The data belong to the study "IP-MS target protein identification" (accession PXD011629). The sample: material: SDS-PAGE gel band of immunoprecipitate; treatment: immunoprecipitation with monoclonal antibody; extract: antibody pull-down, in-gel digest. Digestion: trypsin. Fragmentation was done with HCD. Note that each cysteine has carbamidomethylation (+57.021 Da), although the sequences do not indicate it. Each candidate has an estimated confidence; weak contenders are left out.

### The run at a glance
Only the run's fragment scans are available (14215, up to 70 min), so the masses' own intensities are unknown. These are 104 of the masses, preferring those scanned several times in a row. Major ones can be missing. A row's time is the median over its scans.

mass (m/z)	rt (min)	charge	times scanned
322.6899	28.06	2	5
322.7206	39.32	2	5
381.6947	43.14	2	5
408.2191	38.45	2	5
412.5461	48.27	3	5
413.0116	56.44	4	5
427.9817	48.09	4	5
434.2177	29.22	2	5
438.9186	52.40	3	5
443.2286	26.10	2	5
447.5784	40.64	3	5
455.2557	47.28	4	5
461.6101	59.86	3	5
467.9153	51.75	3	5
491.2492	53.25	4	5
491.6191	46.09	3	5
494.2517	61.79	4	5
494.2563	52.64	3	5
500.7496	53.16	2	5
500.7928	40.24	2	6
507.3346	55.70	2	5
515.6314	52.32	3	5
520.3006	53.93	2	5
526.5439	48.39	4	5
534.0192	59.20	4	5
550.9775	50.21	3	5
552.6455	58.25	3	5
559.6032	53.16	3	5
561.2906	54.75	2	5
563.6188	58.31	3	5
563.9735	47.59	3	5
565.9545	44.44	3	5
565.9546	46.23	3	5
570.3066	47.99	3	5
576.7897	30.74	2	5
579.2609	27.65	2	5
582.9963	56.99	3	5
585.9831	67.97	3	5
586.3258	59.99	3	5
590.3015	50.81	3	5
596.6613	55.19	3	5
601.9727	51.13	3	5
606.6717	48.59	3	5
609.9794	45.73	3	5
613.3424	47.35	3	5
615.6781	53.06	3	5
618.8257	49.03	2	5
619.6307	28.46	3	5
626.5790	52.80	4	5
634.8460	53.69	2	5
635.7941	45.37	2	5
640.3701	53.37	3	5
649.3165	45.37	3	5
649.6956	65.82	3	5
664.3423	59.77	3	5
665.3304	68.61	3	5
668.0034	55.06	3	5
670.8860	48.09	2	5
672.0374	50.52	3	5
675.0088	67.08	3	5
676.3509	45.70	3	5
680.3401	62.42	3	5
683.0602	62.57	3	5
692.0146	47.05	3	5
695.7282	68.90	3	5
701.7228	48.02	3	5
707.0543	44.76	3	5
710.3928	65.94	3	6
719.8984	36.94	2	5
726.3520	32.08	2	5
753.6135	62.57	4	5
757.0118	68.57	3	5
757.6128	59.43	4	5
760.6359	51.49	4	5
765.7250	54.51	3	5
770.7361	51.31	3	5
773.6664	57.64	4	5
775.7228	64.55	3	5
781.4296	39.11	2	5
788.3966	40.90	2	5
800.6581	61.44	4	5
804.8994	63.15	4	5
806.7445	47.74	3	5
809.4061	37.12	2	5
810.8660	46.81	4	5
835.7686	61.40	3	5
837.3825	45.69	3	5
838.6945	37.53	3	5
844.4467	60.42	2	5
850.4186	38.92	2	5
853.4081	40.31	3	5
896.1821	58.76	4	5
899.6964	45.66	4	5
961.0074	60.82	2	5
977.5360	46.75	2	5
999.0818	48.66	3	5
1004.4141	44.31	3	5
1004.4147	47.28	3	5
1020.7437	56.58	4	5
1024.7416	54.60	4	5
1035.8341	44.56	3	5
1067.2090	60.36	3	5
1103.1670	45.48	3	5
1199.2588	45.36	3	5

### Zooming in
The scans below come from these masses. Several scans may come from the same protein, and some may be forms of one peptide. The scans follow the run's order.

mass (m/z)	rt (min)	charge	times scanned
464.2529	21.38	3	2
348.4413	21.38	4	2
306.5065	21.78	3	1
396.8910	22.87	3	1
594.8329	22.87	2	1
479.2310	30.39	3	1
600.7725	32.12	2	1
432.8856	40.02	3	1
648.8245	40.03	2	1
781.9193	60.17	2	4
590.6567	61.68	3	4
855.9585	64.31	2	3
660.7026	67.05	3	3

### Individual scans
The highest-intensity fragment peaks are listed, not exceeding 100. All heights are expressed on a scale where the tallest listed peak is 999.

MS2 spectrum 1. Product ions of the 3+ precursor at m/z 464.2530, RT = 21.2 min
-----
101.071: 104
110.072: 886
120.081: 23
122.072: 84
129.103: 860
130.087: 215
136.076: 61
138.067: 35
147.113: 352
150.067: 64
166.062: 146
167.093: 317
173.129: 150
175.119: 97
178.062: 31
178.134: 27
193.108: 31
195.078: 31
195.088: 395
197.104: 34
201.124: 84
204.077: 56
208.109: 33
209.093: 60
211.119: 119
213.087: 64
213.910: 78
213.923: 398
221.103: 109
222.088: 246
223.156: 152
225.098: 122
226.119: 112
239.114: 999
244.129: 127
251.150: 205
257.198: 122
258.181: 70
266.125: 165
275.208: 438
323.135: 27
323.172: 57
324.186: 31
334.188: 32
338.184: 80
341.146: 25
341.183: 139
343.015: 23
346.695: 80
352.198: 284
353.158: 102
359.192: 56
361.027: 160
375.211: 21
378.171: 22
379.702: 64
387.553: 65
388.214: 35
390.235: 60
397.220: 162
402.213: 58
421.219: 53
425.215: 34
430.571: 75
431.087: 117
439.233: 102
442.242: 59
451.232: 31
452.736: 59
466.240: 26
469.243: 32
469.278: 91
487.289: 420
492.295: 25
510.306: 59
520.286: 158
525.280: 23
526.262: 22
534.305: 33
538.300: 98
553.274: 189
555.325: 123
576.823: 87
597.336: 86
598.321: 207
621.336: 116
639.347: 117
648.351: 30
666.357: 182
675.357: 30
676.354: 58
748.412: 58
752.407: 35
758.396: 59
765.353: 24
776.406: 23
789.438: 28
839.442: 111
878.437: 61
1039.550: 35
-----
Proposed sequence: THLSLSHQPDKK
Estimated probability: 99%
Identified fragments: 101.071 (immonium Q), 110.072 (immonium H), 129.103 (y1-H2O), 130.087 (y1-NH3), 147.113 (y1), 173.129 (internal LS-CO), 197.104 (internal SH-CO), 201.124 (internal LS), 211.119 (a2), 213.087 (internal PD), 221.103 (b2-H2O), 223.156 (internal HL-CO), 225.098 (internal SH), 226.119 (internal QP), 239.114 (b2), 244.129 (internal DK), 251.150 (internal HL), 257.198 (y2-H2O), 258.181 (y2-NH3), 266.125 (internal HQ), 275.208 (y2), 334.188 (b3-H2O), 338.184 (internal HLS), 341.146 (internal QPD), 341.183 (internal PDK), 352.198 (b3), 353.158 (internal SHQ), 379.702 (b7-H2O 2+), 390.235 (y3), 421.219 (b4-H2O), 425.215 (internal SLSH), 430.571 (y11 3+), 439.233 (b4), 452.736 (b8 2+), 466.240 (internal LSHQ), 469.243 (internal QPDK), 469.278 (y4-H2O), 487.289 (y4), 520.286 (y9 2+), 534.305 (b5-H2O), 576.823 (y10 2+), 597.336 (y5-H2O), 598.321 (y5-NH3), 621.336 (b6-H2O), 639.347 (b6), 748.412 (a7), 752.407 (y6), 758.396 (b7-H2O), 776.406 (b7), 839.442 (y7), 1039.550 (y9)

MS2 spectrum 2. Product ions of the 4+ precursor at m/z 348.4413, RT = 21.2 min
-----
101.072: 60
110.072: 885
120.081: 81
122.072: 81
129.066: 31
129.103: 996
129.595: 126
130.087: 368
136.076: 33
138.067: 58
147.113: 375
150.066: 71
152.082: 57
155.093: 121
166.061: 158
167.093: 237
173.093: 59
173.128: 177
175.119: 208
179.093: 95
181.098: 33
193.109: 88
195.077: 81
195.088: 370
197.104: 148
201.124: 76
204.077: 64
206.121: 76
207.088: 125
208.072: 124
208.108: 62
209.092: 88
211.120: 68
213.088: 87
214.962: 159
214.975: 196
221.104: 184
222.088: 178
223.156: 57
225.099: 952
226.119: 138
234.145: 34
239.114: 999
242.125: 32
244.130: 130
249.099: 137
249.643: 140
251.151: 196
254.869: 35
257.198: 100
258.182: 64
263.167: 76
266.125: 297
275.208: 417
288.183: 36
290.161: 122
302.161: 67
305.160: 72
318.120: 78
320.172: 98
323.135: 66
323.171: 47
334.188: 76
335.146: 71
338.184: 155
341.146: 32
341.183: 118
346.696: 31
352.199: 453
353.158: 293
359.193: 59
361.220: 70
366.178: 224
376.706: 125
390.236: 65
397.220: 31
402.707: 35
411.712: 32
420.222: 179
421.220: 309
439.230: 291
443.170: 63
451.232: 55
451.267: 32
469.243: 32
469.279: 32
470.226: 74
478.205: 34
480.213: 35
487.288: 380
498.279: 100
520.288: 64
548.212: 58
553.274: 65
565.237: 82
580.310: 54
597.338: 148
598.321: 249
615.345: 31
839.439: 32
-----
The same neutral mass as scan 1, at another charge and at about the same time. Shared peaks include that scan's b2, b3, b4, y1, y2, y3, y4 and y7.
Proposed sequence: THLSLSHQPDKK
Estimated probability: 99%
Identified fragments: 101.072 (immonium Q), 110.072 (immonium H), 129.103 (y1-H2O), 129.595 (y2-NH3 2+), 130.087 (y1-NH3), 147.113 (y1), 173.128 (internal LS-CO), 197.104 (internal SH-CO), 201.124 (internal LS), 207.088 (internal SH-H2O), 211.120 (a2), 213.088 (internal PD), 221.104 (b2-H2O), 223.156 (internal HL-CO), 225.099 (internal SH), 226.119 (internal QP), 239.114 (b2), 244.130 (internal DK), 251.151 (internal HL), 257.198 (y2-H2O), 258.182 (y2-NH3), 266.125 (internal HQ), 275.208 (y2), 302.161 (b8 3+), 320.172 (internal HLS-H2O), 334.188 (b3-H2O), 335.146 (internal SHQ-H2O), 338.184 (internal HLS), 341.146 (internal QPD), 341.183 (internal PDK), 352.199 (b3), 353.158 (internal SHQ), 376.706 (y6 2+), 390.236 (y3), 411.712 (y7-NH3 2+), 420.222 (y7 2+), 421.220 (b4-H2O), 439.230 (b4), 451.267 (internal HLSL), 469.243 (internal QPDK), 469.279 (y4-H2O), 478.205 (internal HQPD), 487.288 (y4), 597.338 (y5-H2O), 598.321 (y5-NH3), 615.345 (y5), 839.439 (y7)

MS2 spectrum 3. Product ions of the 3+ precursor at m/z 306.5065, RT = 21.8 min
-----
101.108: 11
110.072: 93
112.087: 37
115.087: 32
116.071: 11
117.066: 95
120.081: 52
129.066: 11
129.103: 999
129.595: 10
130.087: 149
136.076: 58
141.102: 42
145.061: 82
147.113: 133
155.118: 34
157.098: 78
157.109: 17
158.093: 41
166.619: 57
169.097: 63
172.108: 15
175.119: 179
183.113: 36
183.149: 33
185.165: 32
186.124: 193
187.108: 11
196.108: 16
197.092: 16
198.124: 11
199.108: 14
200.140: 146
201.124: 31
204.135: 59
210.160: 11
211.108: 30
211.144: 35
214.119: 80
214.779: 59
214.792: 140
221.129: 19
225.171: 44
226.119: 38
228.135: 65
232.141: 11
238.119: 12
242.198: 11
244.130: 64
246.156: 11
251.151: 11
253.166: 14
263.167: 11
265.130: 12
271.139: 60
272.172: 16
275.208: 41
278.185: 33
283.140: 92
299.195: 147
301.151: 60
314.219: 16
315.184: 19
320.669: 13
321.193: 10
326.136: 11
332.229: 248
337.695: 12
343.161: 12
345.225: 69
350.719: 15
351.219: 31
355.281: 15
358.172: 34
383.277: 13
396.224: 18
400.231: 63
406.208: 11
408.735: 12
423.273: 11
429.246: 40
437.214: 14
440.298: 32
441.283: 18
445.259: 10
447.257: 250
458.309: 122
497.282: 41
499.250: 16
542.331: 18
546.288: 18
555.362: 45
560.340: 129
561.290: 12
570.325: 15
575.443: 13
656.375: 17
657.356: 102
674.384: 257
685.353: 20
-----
Proposed sequence: SGVNLDGKK
Estimated probability: 99%
Identified fragments: 101.108 (immonium K), 117.066 (a2), 129.103 (y1-H2O), 129.595 (y2-NH3 2+), 130.087 (y1-NH3), 145.061 (b2), 147.113 (y1), 166.619 (y3 2+), 226.119 (b3-H2O), 244.130 (b3), 271.139 (internal GVN), 275.208 (y2), 301.151 (internal DGK), 314.219 (y3-H2O), 332.229 (y3), 337.695 (y6 2+), 343.161 (internal NLD), 358.172 (b4), 429.246 (y4-H2O), 447.257 (y4), 542.331 (y5-H2O), 560.340 (y5), 656.375 (y6-H2O), 657.356 (y6-NH3), 674.384 (y6)

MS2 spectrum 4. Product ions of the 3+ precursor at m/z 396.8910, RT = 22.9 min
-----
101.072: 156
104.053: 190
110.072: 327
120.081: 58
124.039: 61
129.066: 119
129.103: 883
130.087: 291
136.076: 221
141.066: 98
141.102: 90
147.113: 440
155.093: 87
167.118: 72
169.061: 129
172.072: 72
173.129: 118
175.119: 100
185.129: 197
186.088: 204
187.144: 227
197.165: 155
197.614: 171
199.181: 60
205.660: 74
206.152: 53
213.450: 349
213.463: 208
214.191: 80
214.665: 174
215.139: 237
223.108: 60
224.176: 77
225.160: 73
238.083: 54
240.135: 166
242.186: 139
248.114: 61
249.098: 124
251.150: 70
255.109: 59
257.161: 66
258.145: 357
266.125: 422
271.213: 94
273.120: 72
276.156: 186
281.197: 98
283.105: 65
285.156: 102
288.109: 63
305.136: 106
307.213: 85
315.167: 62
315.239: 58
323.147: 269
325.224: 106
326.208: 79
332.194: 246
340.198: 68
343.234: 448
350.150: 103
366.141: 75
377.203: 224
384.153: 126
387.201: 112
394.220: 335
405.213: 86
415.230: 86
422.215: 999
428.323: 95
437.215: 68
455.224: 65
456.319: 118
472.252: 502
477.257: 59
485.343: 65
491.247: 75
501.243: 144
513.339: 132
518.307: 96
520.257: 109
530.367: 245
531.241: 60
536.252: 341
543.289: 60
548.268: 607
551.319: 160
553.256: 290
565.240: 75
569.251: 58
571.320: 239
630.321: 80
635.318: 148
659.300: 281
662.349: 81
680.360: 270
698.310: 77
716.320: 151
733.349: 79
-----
Proposed sequence: KITIGQGNTEK
Estimated probability: 99%
Identified fragments: 101.072 (immonium Q), 129.103 (y1-H2O), 130.087 (y1-NH3), 147.113 (y1), 214.191 (a2), 224.176 (b2-H2O), 225.160 (b2-NH3), 242.186 (b2), 255.109 (internal GNT-H2O), 258.145 (y2-H2O), 266.125 (y5-NH3 2+), 273.120 (internal GNT), 276.156 (y2), 315.239 (a3), 325.224 (b3-H2O), 326.208 (b3-NH3), 343.234 (b3), 377.203 (y3), 428.323 (a4), 456.319 (b4), 485.343 (a5), 491.247 (y4), 513.339 (b5), 531.241 (y5-NH3), 548.268 (y5), 659.300 (y6-NH3), 716.320 (y7-NH3), 733.349 (y7)

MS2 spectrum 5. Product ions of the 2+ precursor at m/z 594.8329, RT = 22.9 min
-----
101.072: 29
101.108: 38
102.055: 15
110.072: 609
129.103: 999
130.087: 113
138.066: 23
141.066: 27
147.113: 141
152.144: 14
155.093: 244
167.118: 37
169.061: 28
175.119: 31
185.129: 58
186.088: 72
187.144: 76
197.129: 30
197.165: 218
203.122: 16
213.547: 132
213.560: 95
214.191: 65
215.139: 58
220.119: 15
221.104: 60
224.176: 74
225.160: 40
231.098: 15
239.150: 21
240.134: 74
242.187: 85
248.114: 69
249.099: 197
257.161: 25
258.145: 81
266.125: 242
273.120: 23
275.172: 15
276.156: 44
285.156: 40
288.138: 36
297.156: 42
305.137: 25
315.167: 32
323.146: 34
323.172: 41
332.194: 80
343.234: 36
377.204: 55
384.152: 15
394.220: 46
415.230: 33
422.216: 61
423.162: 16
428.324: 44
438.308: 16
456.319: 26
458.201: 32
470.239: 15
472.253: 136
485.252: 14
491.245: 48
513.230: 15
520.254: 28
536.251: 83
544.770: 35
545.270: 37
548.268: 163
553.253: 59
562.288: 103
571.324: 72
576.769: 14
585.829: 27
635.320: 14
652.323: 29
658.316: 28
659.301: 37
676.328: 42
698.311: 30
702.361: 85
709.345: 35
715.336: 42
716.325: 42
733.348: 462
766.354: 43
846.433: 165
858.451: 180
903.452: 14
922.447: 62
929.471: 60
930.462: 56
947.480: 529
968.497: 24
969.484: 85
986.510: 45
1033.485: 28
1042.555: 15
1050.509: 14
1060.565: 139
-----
Same neutral mass as scan 4, at another charge and at about the same time. The peaks in common include that scan's b3, b4, y1, y2, y3, y4, y5 and y7.
Proposed sequence: KITIGQGNTEK
Estimated probability: 99%
Identified fragments: 101.072 (immonium Q), 101.108 (a1), 102.055 (immonium E), 129.103 (y1-H2O), 130.087 (y1-NH3), 147.113 (y1), 214.191 (a2), 224.176 (b2-H2O), 225.160 (b2-NH3), 242.187 (b2), 258.145 (y2-H2O), 266.125 (y5-NH3 2+), 273.120 (internal GNT), 276.156 (y2), 343.234 (b3), 377.204 (y3), 428.324 (a4), 438.308 (b4-H2O), 456.319 (b4), 491.245 (y4), 548.268 (y5), 585.829 (p-H2O 2+), 658.316 (y6-H2O), 659.301 (y6-NH3), 676.328 (y6), 715.336 (y7-H2O), 716.325 (y7-NH3), 733.348 (y7), 846.433 (y8), 929.471 (y9-H2O), 930.462 (y9-NH3), 947.480 (y9), 1042.555 (b10), 1060.565 (y10)

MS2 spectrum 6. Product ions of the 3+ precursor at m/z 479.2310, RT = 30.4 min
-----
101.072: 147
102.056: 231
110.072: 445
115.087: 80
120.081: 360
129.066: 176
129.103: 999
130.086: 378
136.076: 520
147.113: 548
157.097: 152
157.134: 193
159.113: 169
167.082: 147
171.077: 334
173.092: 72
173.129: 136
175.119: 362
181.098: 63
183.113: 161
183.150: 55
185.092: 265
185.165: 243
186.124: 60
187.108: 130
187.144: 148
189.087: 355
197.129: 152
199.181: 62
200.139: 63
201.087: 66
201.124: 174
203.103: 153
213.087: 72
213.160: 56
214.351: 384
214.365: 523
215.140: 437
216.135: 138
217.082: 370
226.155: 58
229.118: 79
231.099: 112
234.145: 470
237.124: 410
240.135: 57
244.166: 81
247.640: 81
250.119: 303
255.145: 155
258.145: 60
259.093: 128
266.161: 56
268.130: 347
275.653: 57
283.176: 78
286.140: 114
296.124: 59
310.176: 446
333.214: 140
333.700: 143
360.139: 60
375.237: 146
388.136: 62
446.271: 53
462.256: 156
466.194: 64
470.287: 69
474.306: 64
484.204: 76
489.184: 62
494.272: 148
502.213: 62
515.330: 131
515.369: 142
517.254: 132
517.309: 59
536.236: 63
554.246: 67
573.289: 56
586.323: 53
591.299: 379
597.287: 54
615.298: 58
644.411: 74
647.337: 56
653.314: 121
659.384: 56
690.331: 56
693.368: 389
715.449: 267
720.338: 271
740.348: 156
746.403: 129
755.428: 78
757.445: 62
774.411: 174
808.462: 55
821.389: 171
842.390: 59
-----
Proposed sequence: TDPSTLTEEEVSK
Estimated probability: 99%
Identified fragments: 102.056 (immonium E), 129.103 (y1-H2O), 130.086 (y1-NH3), 147.113 (y1), 189.087 (a2), 216.135 (y2-H2O), 217.082 (b2), 234.145 (y2), 286.140 (a3), 296.124 (b3-H2O), 333.214 (y3), 360.139 (internal TEE), 388.136 (internal EEE), 462.256 (y4), 484.204 (b5-H2O), 489.184 (internal TEEE), 502.213 (b5), 573.289 (y5-H2O), 591.299 (y5), 597.287 (b6-H2O), 615.298 (b6), 720.338 (y6), 821.389 (y7)

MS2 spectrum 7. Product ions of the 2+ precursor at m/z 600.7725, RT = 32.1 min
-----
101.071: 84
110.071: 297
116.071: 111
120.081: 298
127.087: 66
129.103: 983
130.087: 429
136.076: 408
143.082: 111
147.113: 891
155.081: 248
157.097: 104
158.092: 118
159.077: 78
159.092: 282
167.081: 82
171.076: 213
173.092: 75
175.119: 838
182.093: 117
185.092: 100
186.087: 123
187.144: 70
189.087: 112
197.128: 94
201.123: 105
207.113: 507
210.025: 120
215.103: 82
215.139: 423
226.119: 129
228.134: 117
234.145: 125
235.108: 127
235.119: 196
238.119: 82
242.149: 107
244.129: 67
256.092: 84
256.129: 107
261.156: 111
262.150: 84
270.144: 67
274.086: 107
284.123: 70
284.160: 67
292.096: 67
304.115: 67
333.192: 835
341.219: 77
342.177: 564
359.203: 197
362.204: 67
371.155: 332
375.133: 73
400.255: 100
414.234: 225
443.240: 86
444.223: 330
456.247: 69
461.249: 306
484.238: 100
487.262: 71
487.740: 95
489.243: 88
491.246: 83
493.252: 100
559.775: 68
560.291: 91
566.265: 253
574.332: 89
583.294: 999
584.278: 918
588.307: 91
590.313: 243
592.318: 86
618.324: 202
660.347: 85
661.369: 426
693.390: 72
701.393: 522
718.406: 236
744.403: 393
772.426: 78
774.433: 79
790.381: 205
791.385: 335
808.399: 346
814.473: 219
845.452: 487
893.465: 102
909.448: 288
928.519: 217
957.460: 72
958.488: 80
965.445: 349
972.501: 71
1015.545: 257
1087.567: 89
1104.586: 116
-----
Proposed sequence: GSM[Oxidation]TM[Oxidation]SIQWK
Estimated probability: 99%
Identified fragments: 101.071 (immonium Q), 129.103 (y1-H2O), 130.087 (y1-NH3), 147.113 (y1), 159.092 (immonium W), 274.086 (b3-H2O), 292.096 (b3), 333.192 (y2), 375.133 (b4-H2O), 443.240 (y3-H2O), 444.223 (y3-NH3), 461.249 (y3), 574.332 (y4), 661.369 (y5), 744.403 (y6-CH4SO), 790.381 (y6-H2O), 808.399 (y6), 845.452 (y7-CH4SO), 909.448 (y7)

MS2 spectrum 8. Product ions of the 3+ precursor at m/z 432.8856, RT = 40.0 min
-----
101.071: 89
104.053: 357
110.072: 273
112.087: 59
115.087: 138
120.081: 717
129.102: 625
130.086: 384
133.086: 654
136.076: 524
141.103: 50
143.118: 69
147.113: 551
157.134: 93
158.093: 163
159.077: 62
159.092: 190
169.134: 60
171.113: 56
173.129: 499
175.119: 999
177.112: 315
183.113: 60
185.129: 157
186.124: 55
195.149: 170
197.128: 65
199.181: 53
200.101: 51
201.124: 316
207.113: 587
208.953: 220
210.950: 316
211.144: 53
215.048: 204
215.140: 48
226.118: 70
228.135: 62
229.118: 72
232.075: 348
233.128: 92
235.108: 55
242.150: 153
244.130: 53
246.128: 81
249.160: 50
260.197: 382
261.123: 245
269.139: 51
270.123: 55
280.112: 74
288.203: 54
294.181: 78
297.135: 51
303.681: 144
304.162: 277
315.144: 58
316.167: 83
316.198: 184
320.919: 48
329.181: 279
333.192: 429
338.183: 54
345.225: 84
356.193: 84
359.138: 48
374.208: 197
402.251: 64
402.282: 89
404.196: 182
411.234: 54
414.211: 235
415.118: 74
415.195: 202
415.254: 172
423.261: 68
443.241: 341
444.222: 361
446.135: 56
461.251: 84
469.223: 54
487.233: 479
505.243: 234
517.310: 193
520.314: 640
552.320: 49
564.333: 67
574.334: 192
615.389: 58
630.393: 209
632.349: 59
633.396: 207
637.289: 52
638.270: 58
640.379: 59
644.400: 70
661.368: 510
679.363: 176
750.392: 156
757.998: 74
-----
Against scan 7, the neutral mass is about 96.10 Da heavier. Shared peaks include that scan's y1, y2, y3, y4 and y5.
Proposed sequence: KGSMTMSIQWK
Estimated probability: 99%
Identified fragments: 101.071 (immonium Q), 104.053 (immonium M), 129.102 (y1-H2O), 130.086 (y1-NH3), 147.113 (y1), 159.092 (immonium W), 186.124 (b2), 316.167 (y2-NH3), 329.181 (internal SIQ), 333.192 (y2), 404.196 (b4), 443.241 (y3-H2O), 444.222 (y3-NH3), 461.251 (y3), 487.233 (b5-H2O), 505.243 (b5), 574.334 (y4), 661.368 (y5)

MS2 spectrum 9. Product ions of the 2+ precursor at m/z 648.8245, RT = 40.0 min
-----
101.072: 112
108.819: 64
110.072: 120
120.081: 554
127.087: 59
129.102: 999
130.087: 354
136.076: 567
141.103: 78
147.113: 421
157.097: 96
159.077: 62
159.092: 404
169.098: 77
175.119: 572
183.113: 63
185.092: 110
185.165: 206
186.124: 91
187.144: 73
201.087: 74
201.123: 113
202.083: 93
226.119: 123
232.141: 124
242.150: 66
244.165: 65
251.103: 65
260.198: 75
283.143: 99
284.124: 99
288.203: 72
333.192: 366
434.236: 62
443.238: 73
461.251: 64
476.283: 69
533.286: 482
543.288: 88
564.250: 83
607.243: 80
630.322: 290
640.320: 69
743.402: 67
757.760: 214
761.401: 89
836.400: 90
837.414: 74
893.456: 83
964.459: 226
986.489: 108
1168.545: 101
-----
The same neutral mass as scan 8, at another charge and at about the same time. The peaks in common include scan 8's b2, y1, y2 and y3.
Proposed sequence: KGSMTMSIQWK
Estimated probability: 99%
Identified fragments: 101.072 (immonium Q), 129.102 (y1-H2O), 130.087 (y1-NH3), 147.113 (y1), 159.092 (immonium W), 169.098 (b2-NH3), 186.124 (b2), 333.192 (y2), 443.238 (y3-H2O), 461.251 (y3), 836.400 (b8), 893.456 (y7), 964.459 (b9), 1168.545 (y10)

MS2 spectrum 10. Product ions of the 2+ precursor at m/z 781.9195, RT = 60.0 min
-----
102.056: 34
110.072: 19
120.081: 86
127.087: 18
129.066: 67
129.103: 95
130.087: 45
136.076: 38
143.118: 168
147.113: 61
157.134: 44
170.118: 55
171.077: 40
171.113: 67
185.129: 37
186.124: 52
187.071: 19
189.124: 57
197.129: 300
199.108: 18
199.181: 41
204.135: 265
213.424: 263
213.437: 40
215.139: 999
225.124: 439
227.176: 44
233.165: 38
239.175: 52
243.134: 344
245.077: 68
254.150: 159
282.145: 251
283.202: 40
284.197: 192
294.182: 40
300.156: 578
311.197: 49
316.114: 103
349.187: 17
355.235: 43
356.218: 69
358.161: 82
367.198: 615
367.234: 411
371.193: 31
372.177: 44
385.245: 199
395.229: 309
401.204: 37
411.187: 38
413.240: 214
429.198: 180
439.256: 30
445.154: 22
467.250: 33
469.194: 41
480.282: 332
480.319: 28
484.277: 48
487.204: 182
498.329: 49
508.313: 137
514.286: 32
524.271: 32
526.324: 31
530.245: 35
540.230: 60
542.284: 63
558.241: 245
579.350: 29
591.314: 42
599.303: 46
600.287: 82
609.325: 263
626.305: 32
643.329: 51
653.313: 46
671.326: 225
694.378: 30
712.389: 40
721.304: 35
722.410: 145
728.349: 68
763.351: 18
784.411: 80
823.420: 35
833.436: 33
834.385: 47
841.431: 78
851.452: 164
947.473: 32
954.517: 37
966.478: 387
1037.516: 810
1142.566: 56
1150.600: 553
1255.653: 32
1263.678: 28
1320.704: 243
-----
Proposed sequence: EIGLLADEIEIYGK
Estimated probability: 99%
Identified fragments: 102.056 (a1), 129.103 (y1-H2O), 130.087 (y1-NH3), 136.076 (immonium Y), 143.118 (internal IG-CO), 147.113 (y1), 157.134 (internal LA-CO), 171.113 (internal IG), 185.129 (internal LA), 186.124 (y2-H2O), 187.071 (internal AD), 199.181 (internal LL-CO), 204.135 (y2), 215.139 (a2), 225.124 (b2-H2O), 227.176 (internal LL), 243.134 (b2), 245.077 (internal DE), 282.145 (b3-H2O), 284.197 (internal IGL), 300.156 (b3), 316.114 (internal ADE), 349.187 (y3-H2O), 355.235 (internal GLLA), 356.218 (internal IEI), 358.161 (internal DEI), 367.198 (y3), 372.177 (internal EIE), 385.245 (a4), 395.229 (b4-H2O), 413.240 (b4), 429.198 (internal LADE), 480.282 (y4), 487.204 (internal DEIE), 498.329 (a5), 508.313 (b5-H2O), 526.324 (b5), 579.350 (b6-H2O), 591.314 (y5-H2O), 609.325 (y5), 694.378 (b7-H2O), 712.389 (b7), 722.410 (y6), 823.420 (b8-H2O), 833.436 (y7-H2O), 841.431 (b8), 851.452 (y7), 954.517 (b9), 966.478 (y8), 1037.516 (y9), 1150.600 (y10), 1263.678 (y11), 1320.704 (y12)

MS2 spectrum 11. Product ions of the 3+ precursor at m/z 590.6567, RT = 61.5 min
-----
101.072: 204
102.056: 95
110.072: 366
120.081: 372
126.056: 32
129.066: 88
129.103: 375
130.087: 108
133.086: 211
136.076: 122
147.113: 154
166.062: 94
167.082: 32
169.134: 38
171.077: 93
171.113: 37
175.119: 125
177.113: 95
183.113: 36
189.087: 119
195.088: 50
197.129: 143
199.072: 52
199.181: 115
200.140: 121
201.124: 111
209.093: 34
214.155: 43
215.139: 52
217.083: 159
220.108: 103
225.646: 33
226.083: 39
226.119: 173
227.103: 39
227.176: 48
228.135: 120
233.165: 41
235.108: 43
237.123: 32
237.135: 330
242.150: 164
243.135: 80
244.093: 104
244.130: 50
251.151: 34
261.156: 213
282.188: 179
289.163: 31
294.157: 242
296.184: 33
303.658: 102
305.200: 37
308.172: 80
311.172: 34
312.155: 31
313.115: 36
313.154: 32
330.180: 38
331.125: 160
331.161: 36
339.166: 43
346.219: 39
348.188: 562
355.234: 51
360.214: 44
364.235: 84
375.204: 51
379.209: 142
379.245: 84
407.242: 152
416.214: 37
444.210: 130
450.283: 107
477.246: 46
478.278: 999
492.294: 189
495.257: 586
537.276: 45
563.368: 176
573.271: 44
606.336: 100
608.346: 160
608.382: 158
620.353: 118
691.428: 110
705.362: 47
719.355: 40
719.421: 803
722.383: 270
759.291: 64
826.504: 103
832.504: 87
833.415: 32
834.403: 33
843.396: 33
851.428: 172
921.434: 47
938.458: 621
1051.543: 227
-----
Proposed sequence: VHGLALQISENLFSNK
Estimated probability: 99%
Identified fragments: 101.072 (immonium Q), 102.056 (immonium E), 110.072 (immonium H), 120.081 (immonium F), 129.103 (y1-H2O), 130.087 (y1-NH3), 147.113 (y1), 171.113 (internal GL), 183.113 (internal IS-H2O), 189.087 (internal SE-CO), 195.088 (internal HG), 199.072 (internal SE-H2O), 200.140 (internal NL-CO), 201.124 (internal IS), 214.155 (internal LQ-CO), 217.083 (internal SE), 226.083 (internal EN-H2O), 228.135 (internal NL), 235.108 (internal FS), 237.135 (b2), 242.150 (internal LQ), 244.093 (internal EN), 244.130 (y2-NH3), 261.156 (y2), 294.157 (b3), 296.184 (b6 2+), 308.172 (internal HGL), 313.115 (internal SEN-H2O), 330.180 (y3-H2O), 331.125 (internal SEN), 331.161 (y3-NH3), 348.188 (y3), 355.234 (internal LQI), 360.214 (b7 2+), 375.204 (internal NLF), 379.209 (internal HGLA), 379.245 (a4), 407.242 (b4), 444.210 (internal ISEN), 450.283 (a5), 477.246 (y4-H2O), 478.278 (b5), 495.257 (y4), 608.346 (y5), 691.428 (a7), 705.362 (y6-NH3), 719.421 (b7), 722.383 (y6), 832.504 (b8), 833.415 (y7-H2O), 834.403 (y7-NH3), 851.428 (y7), 921.434 (y8-NH3), 938.458 (y8), 1051.543 (y9)

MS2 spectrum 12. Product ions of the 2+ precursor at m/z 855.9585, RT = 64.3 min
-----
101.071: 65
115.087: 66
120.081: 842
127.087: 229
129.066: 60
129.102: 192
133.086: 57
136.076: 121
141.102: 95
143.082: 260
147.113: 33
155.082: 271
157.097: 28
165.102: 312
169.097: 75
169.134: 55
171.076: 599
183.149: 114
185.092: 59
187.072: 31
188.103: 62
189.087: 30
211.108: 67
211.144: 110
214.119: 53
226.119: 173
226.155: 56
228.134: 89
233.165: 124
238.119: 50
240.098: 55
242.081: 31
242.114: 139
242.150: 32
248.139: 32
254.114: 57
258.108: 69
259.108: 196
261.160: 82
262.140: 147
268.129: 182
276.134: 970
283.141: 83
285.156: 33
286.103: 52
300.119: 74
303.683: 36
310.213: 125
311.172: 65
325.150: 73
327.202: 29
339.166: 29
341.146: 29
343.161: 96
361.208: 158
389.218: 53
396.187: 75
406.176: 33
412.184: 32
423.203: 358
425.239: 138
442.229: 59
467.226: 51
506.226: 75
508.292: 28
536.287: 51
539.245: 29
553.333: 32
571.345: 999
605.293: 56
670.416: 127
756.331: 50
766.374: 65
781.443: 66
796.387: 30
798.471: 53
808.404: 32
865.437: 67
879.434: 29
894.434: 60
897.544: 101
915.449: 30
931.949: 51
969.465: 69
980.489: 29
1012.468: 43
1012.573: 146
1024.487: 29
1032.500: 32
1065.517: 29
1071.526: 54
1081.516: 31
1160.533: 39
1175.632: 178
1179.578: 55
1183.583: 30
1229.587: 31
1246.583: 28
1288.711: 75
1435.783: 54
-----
Proposed sequence: FQFLYDVQVPIVDK
Estimated probability: 99%
Identified fragments: 101.071 (immonium Q), 120.081 (immonium F), 129.102 (y1-H2O), 136.076 (immonium Y), 147.113 (y1), 183.149 (internal PI-CO), 211.144 (internal PI), 228.134 (internal VQ), 233.165 (internal FL-CO), 248.139 (a2), 259.108 (b2-NH3), 261.160 (internal FL), 262.140 (y2), 276.134 (b2), 310.213 (internal VPI), 327.202 (internal VQV), 343.161 (internal DVQ), 361.208 (y3), 389.218 (internal QFL), 406.176 (b3-NH3), 423.203 (b3), 425.239 (internal PIVD), 442.229 (internal DVQV), 506.226 (internal YDVQ), 508.292 (a4), 536.287 (b4), 553.333 (y5-H2O), 571.345 (y5), 670.416 (y6), 781.443 (y7-NH3), 798.471 (y7), 897.544 (y8), 1012.573 (y9), 1024.487 (b8-NH3), 1175.632 (y10), 1288.711 (y11), 1435.783 (y12)

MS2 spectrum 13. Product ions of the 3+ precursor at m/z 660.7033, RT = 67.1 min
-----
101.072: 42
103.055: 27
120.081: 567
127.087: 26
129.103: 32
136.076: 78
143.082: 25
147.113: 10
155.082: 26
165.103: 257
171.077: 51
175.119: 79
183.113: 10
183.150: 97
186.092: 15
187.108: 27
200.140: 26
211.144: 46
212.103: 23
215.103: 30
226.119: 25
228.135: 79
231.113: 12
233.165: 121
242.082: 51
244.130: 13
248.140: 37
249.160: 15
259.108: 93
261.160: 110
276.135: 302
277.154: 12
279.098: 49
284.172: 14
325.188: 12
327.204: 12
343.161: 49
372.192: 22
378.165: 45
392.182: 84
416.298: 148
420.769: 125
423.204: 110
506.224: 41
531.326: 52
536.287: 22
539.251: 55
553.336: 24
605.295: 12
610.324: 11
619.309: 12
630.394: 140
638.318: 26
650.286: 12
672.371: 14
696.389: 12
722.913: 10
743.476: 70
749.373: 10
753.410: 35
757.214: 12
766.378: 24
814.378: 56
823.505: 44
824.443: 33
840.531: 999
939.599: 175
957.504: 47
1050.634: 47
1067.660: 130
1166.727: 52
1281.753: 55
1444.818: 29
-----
Against scan 12, the neutral mass is about 269.19 Da heavier. Shared peaks include that scan's b2, b3 and b4. Moved by the same mass: scan 12's y1 to 416.298 (y3 here), y2 to 531.326 (y4 here), y3 to 630.394 (y5 here), y5 to 840.531 (y7 here), y6 to 939.599 (y8 here).
Proposed sequence: FQFLYDVQVPIVDKIR
Estimated probability: 99%
Identified fragments: 101.072 (immonium Q), 120.081 (immonium F), 136.076 (immonium Y), 175.119 (y1), 183.150 (internal PI-CO), 187.108 (internal DV-CO), 200.140 (y3-NH3 2+), 211.144 (internal PI), 215.103 (internal DV), 228.135 (internal VQ), 233.165 (internal FL-CO), 244.130 (internal DK), 248.140 (a2), 249.160 (internal LY-CO), 259.108 (b2-NH3), 261.160 (internal FL), 276.135 (b2), 277.154 (internal LY), 279.098 (internal YD), 325.188 (internal QVP), 327.204 (internal VQV), 343.161 (internal DVQ), 378.165 (internal YDV), 392.182 (internal LYD), 416.298 (y3), 420.769 (y7 2+), 423.204 (b3), 506.224 (internal YDVQ), 531.326 (y4), 536.287 (b4), 539.251 (internal FLYD), 553.336 (internal PIVDK), 630.394 (y5), 722.913 (y12 2+), 743.476 (y6), 814.378 (b6), 823.505 (y7-NH3), 840.531 (y7), 939.599 (y8), 1050.634 (y9-NH3), 1067.660 (y9), 1166.727 (y10), 1281.753 (y11), 1444.818 (y12)

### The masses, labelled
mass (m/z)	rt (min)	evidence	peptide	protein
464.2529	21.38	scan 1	THLSLSHQPDKK	MTHFD1L
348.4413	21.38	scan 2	THLSLSHQPDKK	MTHFD1L
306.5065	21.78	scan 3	SGVNLDGKK	MTHFD1L
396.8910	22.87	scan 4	KITIGQGNTEK	MTHFD1L
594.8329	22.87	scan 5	KITIGQGNTEK	MTHFD1L
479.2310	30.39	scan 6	TDPSTLTEEEVSK	MTHFD1L
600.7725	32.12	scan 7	GSM[Oxidation]TM[Oxidation]SIQWK	MTHFD1L
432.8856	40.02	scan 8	KGSMTMSIQWK	MTHFD1L
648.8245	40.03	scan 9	KGSMTMSIQWK	MTHFD1L
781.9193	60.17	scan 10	EIGLLADEIEIYGK	MTHFD1L
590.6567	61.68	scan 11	VHGLALQISENLFSNK	MTHFD1L
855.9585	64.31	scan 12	FQFLYDVQVPIVDK	MTHFD1L
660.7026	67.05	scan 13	FQFLYDVQVPIVDKIR	MTHFD1L

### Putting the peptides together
- Scans 1, 2, 3, 4, 5, 6, 7, 8, 9, 10, 11, 12 and 13: 10 peptides of Monofunctional C1-tetrahydrofolate synthase, mitochondrial (MTHFD1L, Q6UB35, Homo sapiens). These scans cover residues 153-168, 214-222, 243-253, 380-393, 548-560, 586-596, 855-870 and 910-921 of its 978 residues.